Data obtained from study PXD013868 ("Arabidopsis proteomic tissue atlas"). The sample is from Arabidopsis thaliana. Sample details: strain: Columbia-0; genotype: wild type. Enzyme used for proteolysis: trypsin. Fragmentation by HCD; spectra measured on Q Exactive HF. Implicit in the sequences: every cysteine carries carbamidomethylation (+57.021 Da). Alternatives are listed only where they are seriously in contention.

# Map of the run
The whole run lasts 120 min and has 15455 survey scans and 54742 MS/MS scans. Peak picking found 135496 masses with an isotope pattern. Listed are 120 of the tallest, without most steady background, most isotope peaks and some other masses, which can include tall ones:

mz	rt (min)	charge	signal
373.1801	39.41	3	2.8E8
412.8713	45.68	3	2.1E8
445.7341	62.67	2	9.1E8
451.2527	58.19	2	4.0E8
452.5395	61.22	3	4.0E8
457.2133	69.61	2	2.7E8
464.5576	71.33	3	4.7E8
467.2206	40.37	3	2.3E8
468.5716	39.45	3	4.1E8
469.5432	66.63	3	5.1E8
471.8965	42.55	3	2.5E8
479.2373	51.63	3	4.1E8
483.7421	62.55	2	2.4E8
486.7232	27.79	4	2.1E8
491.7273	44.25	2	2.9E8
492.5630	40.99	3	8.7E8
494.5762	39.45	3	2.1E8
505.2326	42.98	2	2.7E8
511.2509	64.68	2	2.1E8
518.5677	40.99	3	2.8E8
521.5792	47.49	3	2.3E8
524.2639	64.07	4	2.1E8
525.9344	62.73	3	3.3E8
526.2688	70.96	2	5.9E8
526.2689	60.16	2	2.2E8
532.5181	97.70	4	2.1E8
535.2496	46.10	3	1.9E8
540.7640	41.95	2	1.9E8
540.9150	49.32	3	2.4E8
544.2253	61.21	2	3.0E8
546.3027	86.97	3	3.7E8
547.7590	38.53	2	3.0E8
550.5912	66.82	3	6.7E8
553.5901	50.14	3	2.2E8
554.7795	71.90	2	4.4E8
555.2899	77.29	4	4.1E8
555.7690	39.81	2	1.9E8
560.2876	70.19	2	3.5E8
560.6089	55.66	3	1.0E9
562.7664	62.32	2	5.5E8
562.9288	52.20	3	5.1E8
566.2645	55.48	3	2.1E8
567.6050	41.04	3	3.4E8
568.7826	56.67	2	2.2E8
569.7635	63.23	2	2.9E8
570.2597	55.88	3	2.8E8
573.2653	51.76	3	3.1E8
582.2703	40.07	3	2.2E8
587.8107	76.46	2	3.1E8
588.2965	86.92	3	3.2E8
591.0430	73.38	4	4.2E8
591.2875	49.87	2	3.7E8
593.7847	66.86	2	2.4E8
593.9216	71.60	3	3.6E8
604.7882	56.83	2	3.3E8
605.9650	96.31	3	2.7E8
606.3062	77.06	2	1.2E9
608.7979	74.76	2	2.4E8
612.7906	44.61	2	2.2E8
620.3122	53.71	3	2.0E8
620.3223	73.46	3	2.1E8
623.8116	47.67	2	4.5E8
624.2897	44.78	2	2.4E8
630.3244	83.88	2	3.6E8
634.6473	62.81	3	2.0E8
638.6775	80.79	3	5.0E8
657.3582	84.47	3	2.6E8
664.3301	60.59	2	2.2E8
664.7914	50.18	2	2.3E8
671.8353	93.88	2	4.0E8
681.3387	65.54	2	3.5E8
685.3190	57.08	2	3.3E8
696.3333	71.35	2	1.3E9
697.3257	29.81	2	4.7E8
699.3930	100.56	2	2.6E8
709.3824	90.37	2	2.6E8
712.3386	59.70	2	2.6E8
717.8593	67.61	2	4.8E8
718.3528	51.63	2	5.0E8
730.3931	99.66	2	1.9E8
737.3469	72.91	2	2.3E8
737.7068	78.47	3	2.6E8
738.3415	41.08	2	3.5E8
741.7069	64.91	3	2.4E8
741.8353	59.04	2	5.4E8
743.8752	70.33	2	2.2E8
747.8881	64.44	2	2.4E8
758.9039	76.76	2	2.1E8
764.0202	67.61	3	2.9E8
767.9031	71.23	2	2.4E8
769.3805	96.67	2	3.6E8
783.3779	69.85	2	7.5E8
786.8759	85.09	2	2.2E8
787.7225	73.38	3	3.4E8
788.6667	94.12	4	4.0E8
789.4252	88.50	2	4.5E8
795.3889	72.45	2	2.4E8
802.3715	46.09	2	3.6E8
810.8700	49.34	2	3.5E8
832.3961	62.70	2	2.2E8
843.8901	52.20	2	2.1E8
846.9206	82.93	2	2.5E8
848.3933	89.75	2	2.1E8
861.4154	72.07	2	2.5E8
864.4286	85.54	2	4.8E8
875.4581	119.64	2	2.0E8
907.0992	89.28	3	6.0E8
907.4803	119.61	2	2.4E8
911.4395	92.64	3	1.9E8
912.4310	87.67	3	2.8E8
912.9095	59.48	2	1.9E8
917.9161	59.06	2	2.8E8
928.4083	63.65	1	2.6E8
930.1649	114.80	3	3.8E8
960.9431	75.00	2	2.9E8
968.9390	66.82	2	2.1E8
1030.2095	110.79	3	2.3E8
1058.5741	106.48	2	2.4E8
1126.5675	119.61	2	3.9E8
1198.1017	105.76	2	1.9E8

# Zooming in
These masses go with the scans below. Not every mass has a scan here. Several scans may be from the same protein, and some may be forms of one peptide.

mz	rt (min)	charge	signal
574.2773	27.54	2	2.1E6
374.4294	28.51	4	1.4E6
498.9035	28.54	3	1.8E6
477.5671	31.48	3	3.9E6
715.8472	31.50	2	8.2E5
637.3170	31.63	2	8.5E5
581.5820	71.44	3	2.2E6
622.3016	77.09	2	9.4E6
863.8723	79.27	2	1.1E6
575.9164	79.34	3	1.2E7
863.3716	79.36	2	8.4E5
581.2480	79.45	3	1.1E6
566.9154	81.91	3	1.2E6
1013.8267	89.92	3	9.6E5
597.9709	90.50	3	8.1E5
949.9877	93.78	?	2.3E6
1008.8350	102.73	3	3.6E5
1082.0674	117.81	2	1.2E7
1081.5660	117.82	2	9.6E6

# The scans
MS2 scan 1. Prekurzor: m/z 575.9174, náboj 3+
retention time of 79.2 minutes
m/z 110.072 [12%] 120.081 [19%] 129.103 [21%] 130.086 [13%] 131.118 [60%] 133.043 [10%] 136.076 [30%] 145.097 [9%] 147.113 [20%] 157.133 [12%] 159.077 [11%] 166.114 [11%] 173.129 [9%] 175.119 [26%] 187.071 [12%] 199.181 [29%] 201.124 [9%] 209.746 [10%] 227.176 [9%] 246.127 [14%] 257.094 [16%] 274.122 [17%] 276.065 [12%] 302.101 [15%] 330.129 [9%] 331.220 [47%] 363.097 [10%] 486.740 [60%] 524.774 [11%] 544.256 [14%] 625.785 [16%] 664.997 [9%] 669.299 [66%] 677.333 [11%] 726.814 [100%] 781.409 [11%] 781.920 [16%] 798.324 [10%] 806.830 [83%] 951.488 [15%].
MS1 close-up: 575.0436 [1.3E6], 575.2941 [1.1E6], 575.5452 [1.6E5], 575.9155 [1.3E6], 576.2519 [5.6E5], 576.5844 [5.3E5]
Proposed sequence: LCDSYDMFFTDRR
Estimated confidence: near certain, 99%
Labelled peaks:
y11^2+: 726.814
y12^2+: 806.830
y10^2+: 669.299
y7^2+: 486.740
y2: 331.220
imm(Y): 136.076
y1: 175.119
imm(F): 120.081
b2: 274.122
y9^2+: 625.785
y8^2+: 544.256
a2: 246.127
internal CD: 276.065
y2^2+: 166.114
y5-NH3: 677.333
internal CDS: 363.097
imm(C(cam)): 133.043
y12-NH3^2+: 798.324

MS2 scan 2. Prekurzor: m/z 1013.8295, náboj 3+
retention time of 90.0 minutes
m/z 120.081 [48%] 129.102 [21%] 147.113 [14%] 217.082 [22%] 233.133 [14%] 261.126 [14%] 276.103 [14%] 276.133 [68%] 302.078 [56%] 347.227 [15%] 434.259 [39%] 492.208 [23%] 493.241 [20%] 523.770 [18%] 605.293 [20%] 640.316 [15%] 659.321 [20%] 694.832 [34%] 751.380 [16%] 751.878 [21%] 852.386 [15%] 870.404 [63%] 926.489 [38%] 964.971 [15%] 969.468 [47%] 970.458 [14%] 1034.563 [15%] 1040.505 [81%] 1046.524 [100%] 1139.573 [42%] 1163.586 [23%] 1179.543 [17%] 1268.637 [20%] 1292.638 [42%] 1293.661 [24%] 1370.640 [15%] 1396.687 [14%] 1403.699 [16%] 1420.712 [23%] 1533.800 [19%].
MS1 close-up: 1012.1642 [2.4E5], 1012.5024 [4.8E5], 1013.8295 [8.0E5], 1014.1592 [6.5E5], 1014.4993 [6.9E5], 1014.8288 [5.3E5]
Proposed sequence: IKEEQGQIAEAADLM(ox)QEVAVETFGAM(ox)AK
Estimated confidence: very likely, 90%
Labelled peaks:
y10: 1040.505
internal FGA: 276.133
y8: 870.404
imm(F): 120.081
y9: 969.468
y11: 1139.573
b8: 926.489
y1-H2O: 129.102
b12: 1268.637
y5: 493.241
y8-H2O: 852.386
y6: 640.316
y1: 147.113
y13: 1396.687

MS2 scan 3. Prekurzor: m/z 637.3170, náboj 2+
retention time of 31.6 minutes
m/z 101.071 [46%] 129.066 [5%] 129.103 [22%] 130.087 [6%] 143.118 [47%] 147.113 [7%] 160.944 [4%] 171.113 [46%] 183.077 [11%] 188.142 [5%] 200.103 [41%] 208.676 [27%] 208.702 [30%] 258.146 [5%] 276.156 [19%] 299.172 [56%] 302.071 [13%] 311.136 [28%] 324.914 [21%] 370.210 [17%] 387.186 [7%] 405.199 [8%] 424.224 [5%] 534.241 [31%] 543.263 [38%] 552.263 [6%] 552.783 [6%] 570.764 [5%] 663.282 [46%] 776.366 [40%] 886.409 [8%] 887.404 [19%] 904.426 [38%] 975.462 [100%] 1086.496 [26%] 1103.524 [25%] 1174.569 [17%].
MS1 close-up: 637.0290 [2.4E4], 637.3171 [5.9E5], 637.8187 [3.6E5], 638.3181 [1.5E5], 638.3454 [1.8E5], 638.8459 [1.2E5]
Proposed sequence: VAQAQIEEEEK
Estimated confidence: near certain, 99%
Labelled peaks:
y8: 975.462
b3: 299.172
a2: 143.118
b2: 171.113
imm(Q): 101.071
y5: 663.282
internal AQ: 200.103
y6: 776.366
y7: 904.426
y9-H2O^2+: 543.263
y4: 534.241
y9-NH3: 1086.496
y9: 1103.524
y1-H2O: 129.103
y2: 276.156
y7-NH3: 887.404
b4: 370.210
y10: 1174.569
y7-H2O: 886.409
y3: 405.199
y1: 147.113
y3-H2O: 387.186
y1-NH3: 130.087
y9^2+: 552.263
y2-H2O: 258.146

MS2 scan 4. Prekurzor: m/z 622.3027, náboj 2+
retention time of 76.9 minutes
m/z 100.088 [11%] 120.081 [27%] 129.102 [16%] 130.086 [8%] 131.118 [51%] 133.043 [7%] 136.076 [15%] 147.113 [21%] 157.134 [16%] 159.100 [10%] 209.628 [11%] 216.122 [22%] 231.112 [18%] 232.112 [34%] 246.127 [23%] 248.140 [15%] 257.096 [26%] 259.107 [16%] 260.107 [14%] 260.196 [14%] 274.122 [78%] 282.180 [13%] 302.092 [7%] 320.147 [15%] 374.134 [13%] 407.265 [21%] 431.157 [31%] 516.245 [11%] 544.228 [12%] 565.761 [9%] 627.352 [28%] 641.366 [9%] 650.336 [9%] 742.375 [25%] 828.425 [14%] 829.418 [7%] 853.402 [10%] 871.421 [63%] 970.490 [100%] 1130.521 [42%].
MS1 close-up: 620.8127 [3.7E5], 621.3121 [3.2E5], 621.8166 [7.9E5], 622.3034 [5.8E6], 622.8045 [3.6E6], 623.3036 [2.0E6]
Proposed sequence: ICVEDGYFLK
Estimated confidence: near certain, 99%
Labelled peaks:
y8: 970.490
b2: 274.122
y7: 871.421
y9: 1130.521
internal CV-CO: 232.112
y5: 627.352
imm(F): 120.081
y6: 742.375
a2: 246.127
y1: 147.113
y3: 407.265
y1-H2O: 129.102
imm(Y): 136.076
internal CV: 260.107
y2: 260.196
y7-H2O: 853.402
y9^2+: 565.761
y1-NH3: 130.086
imm(C(cam)): 133.043

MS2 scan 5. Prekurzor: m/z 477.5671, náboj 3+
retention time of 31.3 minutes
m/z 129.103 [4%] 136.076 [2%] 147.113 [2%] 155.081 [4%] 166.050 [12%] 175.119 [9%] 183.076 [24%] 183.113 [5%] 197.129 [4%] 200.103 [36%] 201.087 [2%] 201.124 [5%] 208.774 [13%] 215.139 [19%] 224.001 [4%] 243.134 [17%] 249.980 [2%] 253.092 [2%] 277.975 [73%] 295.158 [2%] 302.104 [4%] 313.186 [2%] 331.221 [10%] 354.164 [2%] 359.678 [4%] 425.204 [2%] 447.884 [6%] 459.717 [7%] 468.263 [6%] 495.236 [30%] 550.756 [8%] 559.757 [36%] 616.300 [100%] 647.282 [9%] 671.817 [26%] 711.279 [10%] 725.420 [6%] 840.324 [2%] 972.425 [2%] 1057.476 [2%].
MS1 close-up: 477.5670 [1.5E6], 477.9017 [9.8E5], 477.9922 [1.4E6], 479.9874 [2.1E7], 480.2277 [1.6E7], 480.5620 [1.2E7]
Proposed sequence: AQLEAAEEEERR
Estimated confidence: near certain, 99%
Labelled peaks:
y10^2+: 616.300
y9^2+: 559.757
b2: 200.103
y8^2+: 495.236
y11-NH3^2+: 671.817
b2-NH3: 183.076
internal LE-CO: 215.139
internal LE: 243.134
y2: 331.221
y1: 175.119
y9-H2O^2+: 550.756
y7^2+: 459.717
y5^2+: 359.678
internal EA: 201.087
b3: 313.186
y4^2+: 295.158
b4-NH3: 425.204

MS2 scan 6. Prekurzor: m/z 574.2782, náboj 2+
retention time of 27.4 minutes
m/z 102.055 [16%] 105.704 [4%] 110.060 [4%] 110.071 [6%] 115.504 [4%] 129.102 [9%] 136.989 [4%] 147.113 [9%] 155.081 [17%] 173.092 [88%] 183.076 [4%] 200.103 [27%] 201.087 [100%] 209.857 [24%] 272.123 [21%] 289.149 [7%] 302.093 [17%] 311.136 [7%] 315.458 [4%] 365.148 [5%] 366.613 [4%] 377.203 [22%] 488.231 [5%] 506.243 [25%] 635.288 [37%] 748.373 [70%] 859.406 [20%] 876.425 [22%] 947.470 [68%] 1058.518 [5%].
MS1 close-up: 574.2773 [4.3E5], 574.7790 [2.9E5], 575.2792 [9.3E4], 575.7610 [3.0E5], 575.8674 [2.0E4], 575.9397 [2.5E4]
Proposed sequence: AEAQLEETEK
Estimated confidence: near certain, 99%
Labelled peaks:
b2: 201.087
a2: 173.092
y6: 748.373
y8: 947.470
y5: 635.288
internal AQ: 200.103
y4: 506.243
y3: 377.203
y7: 876.425
b3: 272.123
y7-NH3: 859.406
imm(E): 102.055
y1-H2O: 129.102
y1: 147.113
y4-H2O: 488.231
b2-H2O: 183.076

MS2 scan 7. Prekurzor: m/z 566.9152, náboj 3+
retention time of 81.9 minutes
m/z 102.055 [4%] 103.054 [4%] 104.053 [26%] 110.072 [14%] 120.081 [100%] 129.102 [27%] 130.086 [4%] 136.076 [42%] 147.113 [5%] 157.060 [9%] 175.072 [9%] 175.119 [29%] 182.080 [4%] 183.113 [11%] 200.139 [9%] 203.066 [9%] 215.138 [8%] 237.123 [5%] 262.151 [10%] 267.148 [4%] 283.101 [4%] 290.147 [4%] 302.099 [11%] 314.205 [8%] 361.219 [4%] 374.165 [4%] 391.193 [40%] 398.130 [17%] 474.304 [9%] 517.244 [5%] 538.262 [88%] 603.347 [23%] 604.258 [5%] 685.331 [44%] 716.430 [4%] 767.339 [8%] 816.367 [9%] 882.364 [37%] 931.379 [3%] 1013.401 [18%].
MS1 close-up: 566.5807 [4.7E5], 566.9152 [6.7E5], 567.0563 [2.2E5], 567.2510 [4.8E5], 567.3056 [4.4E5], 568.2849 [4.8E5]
Proposed sequence: KLCDSYDMFFTDR as its M+1 isotope
Estimated confidence: near certain, 99%
Labelled peaks:
imm(F): 120.081
y4: 538.262
y5: 685.331
imm(Y): 136.076
y3: 391.193
b7: 882.364
y1: 175.119
imm(M): 104.053
b8: 1013.401
internal DS: 203.066
y6: 816.367
internal DS-CO: 175.072
b6: 767.339
b4: 517.244
y2: 290.147
y3-NH3: 374.165

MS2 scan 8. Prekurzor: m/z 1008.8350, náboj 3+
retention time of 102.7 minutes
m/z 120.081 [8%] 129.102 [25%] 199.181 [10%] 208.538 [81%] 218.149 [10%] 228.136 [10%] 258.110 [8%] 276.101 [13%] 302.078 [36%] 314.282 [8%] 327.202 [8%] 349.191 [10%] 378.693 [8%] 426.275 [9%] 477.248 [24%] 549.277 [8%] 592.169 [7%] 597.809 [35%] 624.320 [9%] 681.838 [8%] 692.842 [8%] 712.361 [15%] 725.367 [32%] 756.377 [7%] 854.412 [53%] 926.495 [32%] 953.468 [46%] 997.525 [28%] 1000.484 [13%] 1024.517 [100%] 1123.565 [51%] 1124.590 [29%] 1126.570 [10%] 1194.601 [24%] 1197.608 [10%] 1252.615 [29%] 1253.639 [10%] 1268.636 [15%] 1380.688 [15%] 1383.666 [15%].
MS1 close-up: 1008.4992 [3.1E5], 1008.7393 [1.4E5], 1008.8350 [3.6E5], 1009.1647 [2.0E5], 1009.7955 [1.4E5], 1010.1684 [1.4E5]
Proposed sequence: IKEEQGQIAEAADLM(ox)QEVAVETFGAMAK as its M+1 isotope
Estimated confidence: near certain, 99%
Labelled peaks:
y10: 1024.517
y8: 854.412
y11: 1123.565
y9: 953.468
y7: 725.367
b8: 926.495
y12: 1252.615
b9: 997.525
y1-H2O: 129.102
y5: 477.248
y13: 1380.688
b12: 1268.636
b13: 1383.666
internal M(ox)Q: 276.101
b18^2+: 1000.484
y3: 349.191
b10: 1126.570
y2: 218.149
b11: 1197.608
y6: 624.320
imm(F): 120.081
internal EQ: 258.110
y13-H2O^2+: 681.838

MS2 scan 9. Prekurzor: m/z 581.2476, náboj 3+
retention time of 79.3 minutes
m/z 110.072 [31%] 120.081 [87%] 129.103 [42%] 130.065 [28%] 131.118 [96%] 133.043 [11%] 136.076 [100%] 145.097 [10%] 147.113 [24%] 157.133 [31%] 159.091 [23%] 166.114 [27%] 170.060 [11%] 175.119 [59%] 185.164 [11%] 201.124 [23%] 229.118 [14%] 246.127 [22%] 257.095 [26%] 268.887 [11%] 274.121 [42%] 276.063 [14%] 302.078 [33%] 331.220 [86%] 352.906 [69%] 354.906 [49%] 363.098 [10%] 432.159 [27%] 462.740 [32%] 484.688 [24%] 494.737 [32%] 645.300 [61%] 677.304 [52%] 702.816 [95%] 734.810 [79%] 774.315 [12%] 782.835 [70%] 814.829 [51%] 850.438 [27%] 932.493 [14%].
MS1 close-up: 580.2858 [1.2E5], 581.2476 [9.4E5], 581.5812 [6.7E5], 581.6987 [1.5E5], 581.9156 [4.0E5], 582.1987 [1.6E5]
Relative to scan 1, this peptide measures about 15.99 Da heavier. The peaks in common include that scan's b2, y1, y2 and y2^2+. Moved by the same mass, divided by the ion's charge: that scan's y7^2+ to 494.737, y10^2+ to 677.304, y11^2+ to 734.810, y12^2+ to 814.829.
Proposed sequence: LCDSYDM(ox)FFTDRR
Estimated confidence: near certain, 99%
Labelled peaks:
imm(Y): 136.076
y11-CH4SO^2+: 702.816
imm(F): 120.081
y2: 331.220
y11^2+: 734.810
y10-CH4SO^2+: 645.300
y1: 175.119
y10^2+: 677.304
y12^2+: 814.829
b2: 274.121
y7^2+: 494.737
y7-CH4SO^2+: 462.740
y2^2+: 166.114
a2: 246.127
internal CD: 276.063
imm(C(cam)): 133.043
internal CDS: 363.098

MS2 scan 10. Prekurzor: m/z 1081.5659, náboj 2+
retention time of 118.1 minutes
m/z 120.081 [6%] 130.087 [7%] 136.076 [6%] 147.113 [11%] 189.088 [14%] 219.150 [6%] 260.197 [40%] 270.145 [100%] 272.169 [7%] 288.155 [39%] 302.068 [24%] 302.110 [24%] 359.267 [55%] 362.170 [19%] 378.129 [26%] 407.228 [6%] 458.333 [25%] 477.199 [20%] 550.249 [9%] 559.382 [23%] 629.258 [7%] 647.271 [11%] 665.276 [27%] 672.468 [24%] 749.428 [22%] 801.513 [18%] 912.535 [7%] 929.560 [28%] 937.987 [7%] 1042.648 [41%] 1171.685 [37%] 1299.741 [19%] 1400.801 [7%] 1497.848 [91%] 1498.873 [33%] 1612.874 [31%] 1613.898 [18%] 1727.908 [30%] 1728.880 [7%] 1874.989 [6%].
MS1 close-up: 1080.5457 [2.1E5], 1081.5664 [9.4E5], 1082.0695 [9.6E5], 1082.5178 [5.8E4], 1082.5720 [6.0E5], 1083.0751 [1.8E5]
Proposed sequence: TSVFDDPTQEIQELTVVIK
Estimated confidence: near certain, 99%
Labelled peaks:
b3-H2O: 270.145
y13: 1497.848
y3: 359.267
y9: 1042.648
y2: 260.197
b3: 288.155
y10: 1171.685
y14: 1612.874
y15: 1727.908
y8: 929.560
b6: 665.276
internal FDD: 378.129
y4: 458.333
y6: 672.468
y5: 559.382
y13^2+: 749.428
internal VFDD: 477.199
y11: 1299.741
internal VFD: 362.170
y7: 801.513
b2: 189.088
y1: 147.113
b6-H2O: 647.271
b5: 550.249
y8-NH3: 912.535
y12: 1400.801
y16^2+: 937.987
y1-NH3: 130.087
imm(F): 120.081
y16: 1874.989

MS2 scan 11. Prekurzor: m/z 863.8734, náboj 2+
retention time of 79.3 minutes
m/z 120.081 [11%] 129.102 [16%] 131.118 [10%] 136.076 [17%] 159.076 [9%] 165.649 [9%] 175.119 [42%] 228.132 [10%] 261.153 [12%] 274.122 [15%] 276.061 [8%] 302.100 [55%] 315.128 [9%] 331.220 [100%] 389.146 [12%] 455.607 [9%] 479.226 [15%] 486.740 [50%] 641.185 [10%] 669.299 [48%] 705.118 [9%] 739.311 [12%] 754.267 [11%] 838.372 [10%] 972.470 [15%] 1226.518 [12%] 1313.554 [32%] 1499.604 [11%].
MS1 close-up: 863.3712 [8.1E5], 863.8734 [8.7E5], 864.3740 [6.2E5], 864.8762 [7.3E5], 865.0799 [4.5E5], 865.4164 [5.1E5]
Proposed sequence: LCDSYDMFFTDRR as its M+1 isotope
Estimated confidence: very likely, 90%
Labelled peaks:
y2: 331.220
y7^2+: 486.740
y10^2+: 669.299
y1: 175.119
imm(Y): 136.076
b2: 274.122
y7: 972.470
b3: 389.146
imm(F): 120.081
b6: 754.267

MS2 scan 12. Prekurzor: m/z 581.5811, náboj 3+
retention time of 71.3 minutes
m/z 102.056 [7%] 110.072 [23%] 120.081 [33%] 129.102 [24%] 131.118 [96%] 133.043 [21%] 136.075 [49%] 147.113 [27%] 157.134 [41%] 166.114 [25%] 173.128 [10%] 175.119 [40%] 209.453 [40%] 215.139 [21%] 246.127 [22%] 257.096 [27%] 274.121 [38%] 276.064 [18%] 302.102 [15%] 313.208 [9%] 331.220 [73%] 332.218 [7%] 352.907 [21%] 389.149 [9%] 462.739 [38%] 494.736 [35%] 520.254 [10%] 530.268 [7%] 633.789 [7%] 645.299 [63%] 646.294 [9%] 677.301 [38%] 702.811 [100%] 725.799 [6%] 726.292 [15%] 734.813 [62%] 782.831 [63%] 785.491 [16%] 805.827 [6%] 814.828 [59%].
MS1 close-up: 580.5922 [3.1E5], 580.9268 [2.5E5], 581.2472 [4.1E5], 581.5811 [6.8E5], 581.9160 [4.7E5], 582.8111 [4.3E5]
Proposed sequence: LCDSYDM(ox)FFTDRR as its M+1 isotope
Estimated confidence: near certain, 99%
Labelled peaks:
y11-CH4SO^2+: 702.811
y2: 331.220
y10-CH4SO^2+: 645.299
y12-CH4SO^2+: 782.831
y11^2+: 734.813
y12^2+: 814.828
imm(Y): 136.075
y1: 175.119
y10^2+: 677.301
y7-CH4SO^2+: 462.739
b2: 274.121
y7^2+: 494.736
imm(F): 120.081
y2^2+: 166.114
a2: 246.127
imm(C(cam)): 133.043
internal CD: 276.064
y11-NH3^2+: 726.292
internal FTDR: 520.254
y2-H2O: 313.208
b3: 389.149
y4-NH3: 530.268
y9^2+: 633.789
y12-H2O^2+: 805.827
y11-H2O^2+: 725.799

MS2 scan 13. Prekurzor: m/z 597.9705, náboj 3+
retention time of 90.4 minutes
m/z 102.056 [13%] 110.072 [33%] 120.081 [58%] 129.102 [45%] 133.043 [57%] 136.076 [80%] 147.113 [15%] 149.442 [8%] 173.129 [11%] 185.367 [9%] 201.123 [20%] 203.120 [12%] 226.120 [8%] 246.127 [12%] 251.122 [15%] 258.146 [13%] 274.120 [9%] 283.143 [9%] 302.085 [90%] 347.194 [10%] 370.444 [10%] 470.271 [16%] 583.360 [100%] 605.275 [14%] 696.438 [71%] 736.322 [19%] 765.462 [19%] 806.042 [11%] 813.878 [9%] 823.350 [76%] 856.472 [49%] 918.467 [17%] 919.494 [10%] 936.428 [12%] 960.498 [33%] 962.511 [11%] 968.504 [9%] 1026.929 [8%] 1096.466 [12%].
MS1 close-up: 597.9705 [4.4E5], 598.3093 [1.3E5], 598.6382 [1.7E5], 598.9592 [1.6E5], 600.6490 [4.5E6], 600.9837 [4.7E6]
Proposed sequence: RLAELLCLSMEEAEK
Estimated confidence: near certain, 99%
Labelled peaks:
b5: 583.360
y7: 823.350
b6: 696.438
imm(C(cam)): 133.043
b7: 856.472
y1-H2O: 129.102
y6: 736.322
b4: 470.271
y1: 147.113
y5: 605.275
y2-H2O: 258.146
imm(E): 102.056
y9: 1096.466
y8: 936.428
y3: 347.194

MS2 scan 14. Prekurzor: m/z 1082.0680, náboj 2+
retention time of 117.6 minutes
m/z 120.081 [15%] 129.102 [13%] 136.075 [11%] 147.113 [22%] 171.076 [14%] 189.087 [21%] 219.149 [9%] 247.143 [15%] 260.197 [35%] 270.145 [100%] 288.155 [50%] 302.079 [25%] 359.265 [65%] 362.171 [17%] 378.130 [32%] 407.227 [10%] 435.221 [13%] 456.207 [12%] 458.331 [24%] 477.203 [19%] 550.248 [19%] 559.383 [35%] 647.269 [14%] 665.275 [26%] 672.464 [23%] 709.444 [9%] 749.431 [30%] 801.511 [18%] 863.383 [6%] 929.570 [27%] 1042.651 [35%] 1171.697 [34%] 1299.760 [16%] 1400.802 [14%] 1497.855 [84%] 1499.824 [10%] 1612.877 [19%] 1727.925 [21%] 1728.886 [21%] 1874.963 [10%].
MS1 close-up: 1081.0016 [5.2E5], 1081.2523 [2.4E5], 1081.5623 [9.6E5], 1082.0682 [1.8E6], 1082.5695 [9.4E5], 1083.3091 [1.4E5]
Proposed sequence: TSVFDDPTQEIQELTVVIK as its M+1 isotope
Estimated confidence: near certain, 99%
Labelled peaks:
b3-H2O: 270.145
y13: 1497.855
y3: 359.265
b3: 288.155
y9: 1042.651
y2: 260.197
y5: 559.383
y10: 1171.697
internal FDD: 378.130
y13^2+: 749.431
y8: 929.570
b6: 665.275
y4: 458.331
y6: 672.464
y1: 147.113
b2: 189.087
y15: 1727.925
b5: 550.248
y14: 1612.877
y7: 801.511
internal VFD: 362.171
y11: 1299.760
imm(F): 120.081
internal VF: 247.143
y12: 1400.802
b6-H2O: 647.269
b2-H2O: 171.076
b4: 435.221
y1-H2O: 129.102
internal PTQE: 456.207
a4: 407.227
y16: 1874.963
internal VF-CO: 219.149
b8: 863.383

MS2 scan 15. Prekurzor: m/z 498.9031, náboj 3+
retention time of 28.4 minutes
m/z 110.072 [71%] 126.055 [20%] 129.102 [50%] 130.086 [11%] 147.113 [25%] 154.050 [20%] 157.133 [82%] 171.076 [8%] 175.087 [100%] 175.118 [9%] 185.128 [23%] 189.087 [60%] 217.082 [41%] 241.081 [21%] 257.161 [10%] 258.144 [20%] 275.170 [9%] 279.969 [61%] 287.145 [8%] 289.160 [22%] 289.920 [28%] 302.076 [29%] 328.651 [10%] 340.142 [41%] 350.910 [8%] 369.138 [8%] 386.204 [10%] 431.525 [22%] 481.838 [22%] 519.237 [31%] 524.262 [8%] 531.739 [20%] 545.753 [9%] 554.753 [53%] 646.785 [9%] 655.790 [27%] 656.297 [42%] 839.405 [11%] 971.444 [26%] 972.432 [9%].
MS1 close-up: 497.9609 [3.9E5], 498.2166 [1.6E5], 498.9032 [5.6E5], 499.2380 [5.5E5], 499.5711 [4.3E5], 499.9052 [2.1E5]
Proposed sequence: ALW(ox)HSEVHDEQK
Estimated confidence: very likely, 90%
Labelled peaks:
a2: 157.133
imm(H): 110.072
internal SE-CO: 189.087
y9^2+: 554.753
y1-H2O: 129.102
y5: 656.297
internal W(ox)H: 340.142
internal SE: 217.082
y4: 519.237
y10^2+: 655.790
y8: 971.444
y1: 147.113
b2: 185.128
y2-NH3: 258.144
b7: 839.405
y1-NH3: 130.086
y5^2+: 328.651
y2-H2O: 257.161
y3-H2O: 386.204
y9-H2O^2+: 545.753
y2: 275.170
y10-H2O^2+: 646.785
b4: 524.262

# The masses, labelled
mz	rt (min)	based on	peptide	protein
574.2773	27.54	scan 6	AEAQLEETEK	DAR1
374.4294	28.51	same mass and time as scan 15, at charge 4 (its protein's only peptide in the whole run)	ALW(ox)HSEVHDEQK	TOM5 (rests on one peptide)
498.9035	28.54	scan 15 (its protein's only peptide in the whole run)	ALW(ox)HSEVHDEQK	TOM5 (rests on one peptide)
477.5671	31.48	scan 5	AQLEAAEEEERR	DAR1
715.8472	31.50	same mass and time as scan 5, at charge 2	AQLEAAEEEERR	DAR1
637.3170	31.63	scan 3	VAQAQIEEEEK	DAR1
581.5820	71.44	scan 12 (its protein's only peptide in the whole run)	LCDSYDM(ox)FFTDRR as its M+1 isotope	Ribosomal protein L1p/L10e family (Q9LXT5) (rests on one peptide)
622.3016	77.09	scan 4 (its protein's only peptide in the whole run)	ICVEDGYFLK	MEE50 (A0A178V4E4) (rests on one peptide)
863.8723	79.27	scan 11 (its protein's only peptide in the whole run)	LCDSYDMFFTDRR as its M+1 isotope	Ribosomal protein L1p/L10e family (Q9LXT5) (rests on one peptide)
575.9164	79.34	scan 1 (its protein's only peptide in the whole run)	LCDSYDMFFTDRR	Ribosomal protein L1p/L10e family (Q9LXT5) (rests on one peptide)
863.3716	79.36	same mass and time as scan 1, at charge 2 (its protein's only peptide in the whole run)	LCDSYDMFFTDRR	Ribosomal protein L1p/L10e family (Q9LXT5) (rests on one peptide)
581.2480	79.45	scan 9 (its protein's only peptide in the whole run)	LCDSYDM(ox)FFTDRR	Ribosomal protein L1p/L10e family (Q9LXT5) (rests on one peptide)
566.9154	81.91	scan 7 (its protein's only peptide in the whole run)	KLCDSYDMFFTDR as its M+1 isotope	Ribosomal protein L1p/L10e family (Q9LXT5) (rests on one peptide)
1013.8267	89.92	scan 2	IKEEQGQIAEAADLM(ox)QEVAVETFGAM(ox)AK	RPN5A
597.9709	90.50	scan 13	RLAELLCLSMEEAEK	RPN5A
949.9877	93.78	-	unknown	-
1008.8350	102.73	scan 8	IKEEQGQIAEAADLM(ox)QEVAVETFGAMAK as its M+1 isotope	RPN5A
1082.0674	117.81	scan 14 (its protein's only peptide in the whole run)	TSVFDDPTQEIQELTVVIK as its M+1 isotope	SYP32 (rests on one peptide)
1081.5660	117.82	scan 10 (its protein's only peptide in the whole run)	TSVFDDPTQEIQELTVVIK	SYP32 (rests on one peptide)

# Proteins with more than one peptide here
- Scans 1, 7, 9, 11 and 12: 2 peptides of Ribosomal protein L1p/L10e family (T20N10_10, Q9LXT5). These scans cover residues 143-156 of its 446 residues.
- Scans 2, 8 and 13: 2 peptides of 26S proteasome non-ATPase regulatory subunit 12 homolog A (RPN5A, Q9FIB6). These scans cover residues 119-146 and 360-374 of its 442 residues.
- Scans 3, 5 and 6: 3 peptides of Protein DA1-related 1 (DAR1, Q8W4F0). These scans cover residues 95-117 and 120-129 of its 553 residues.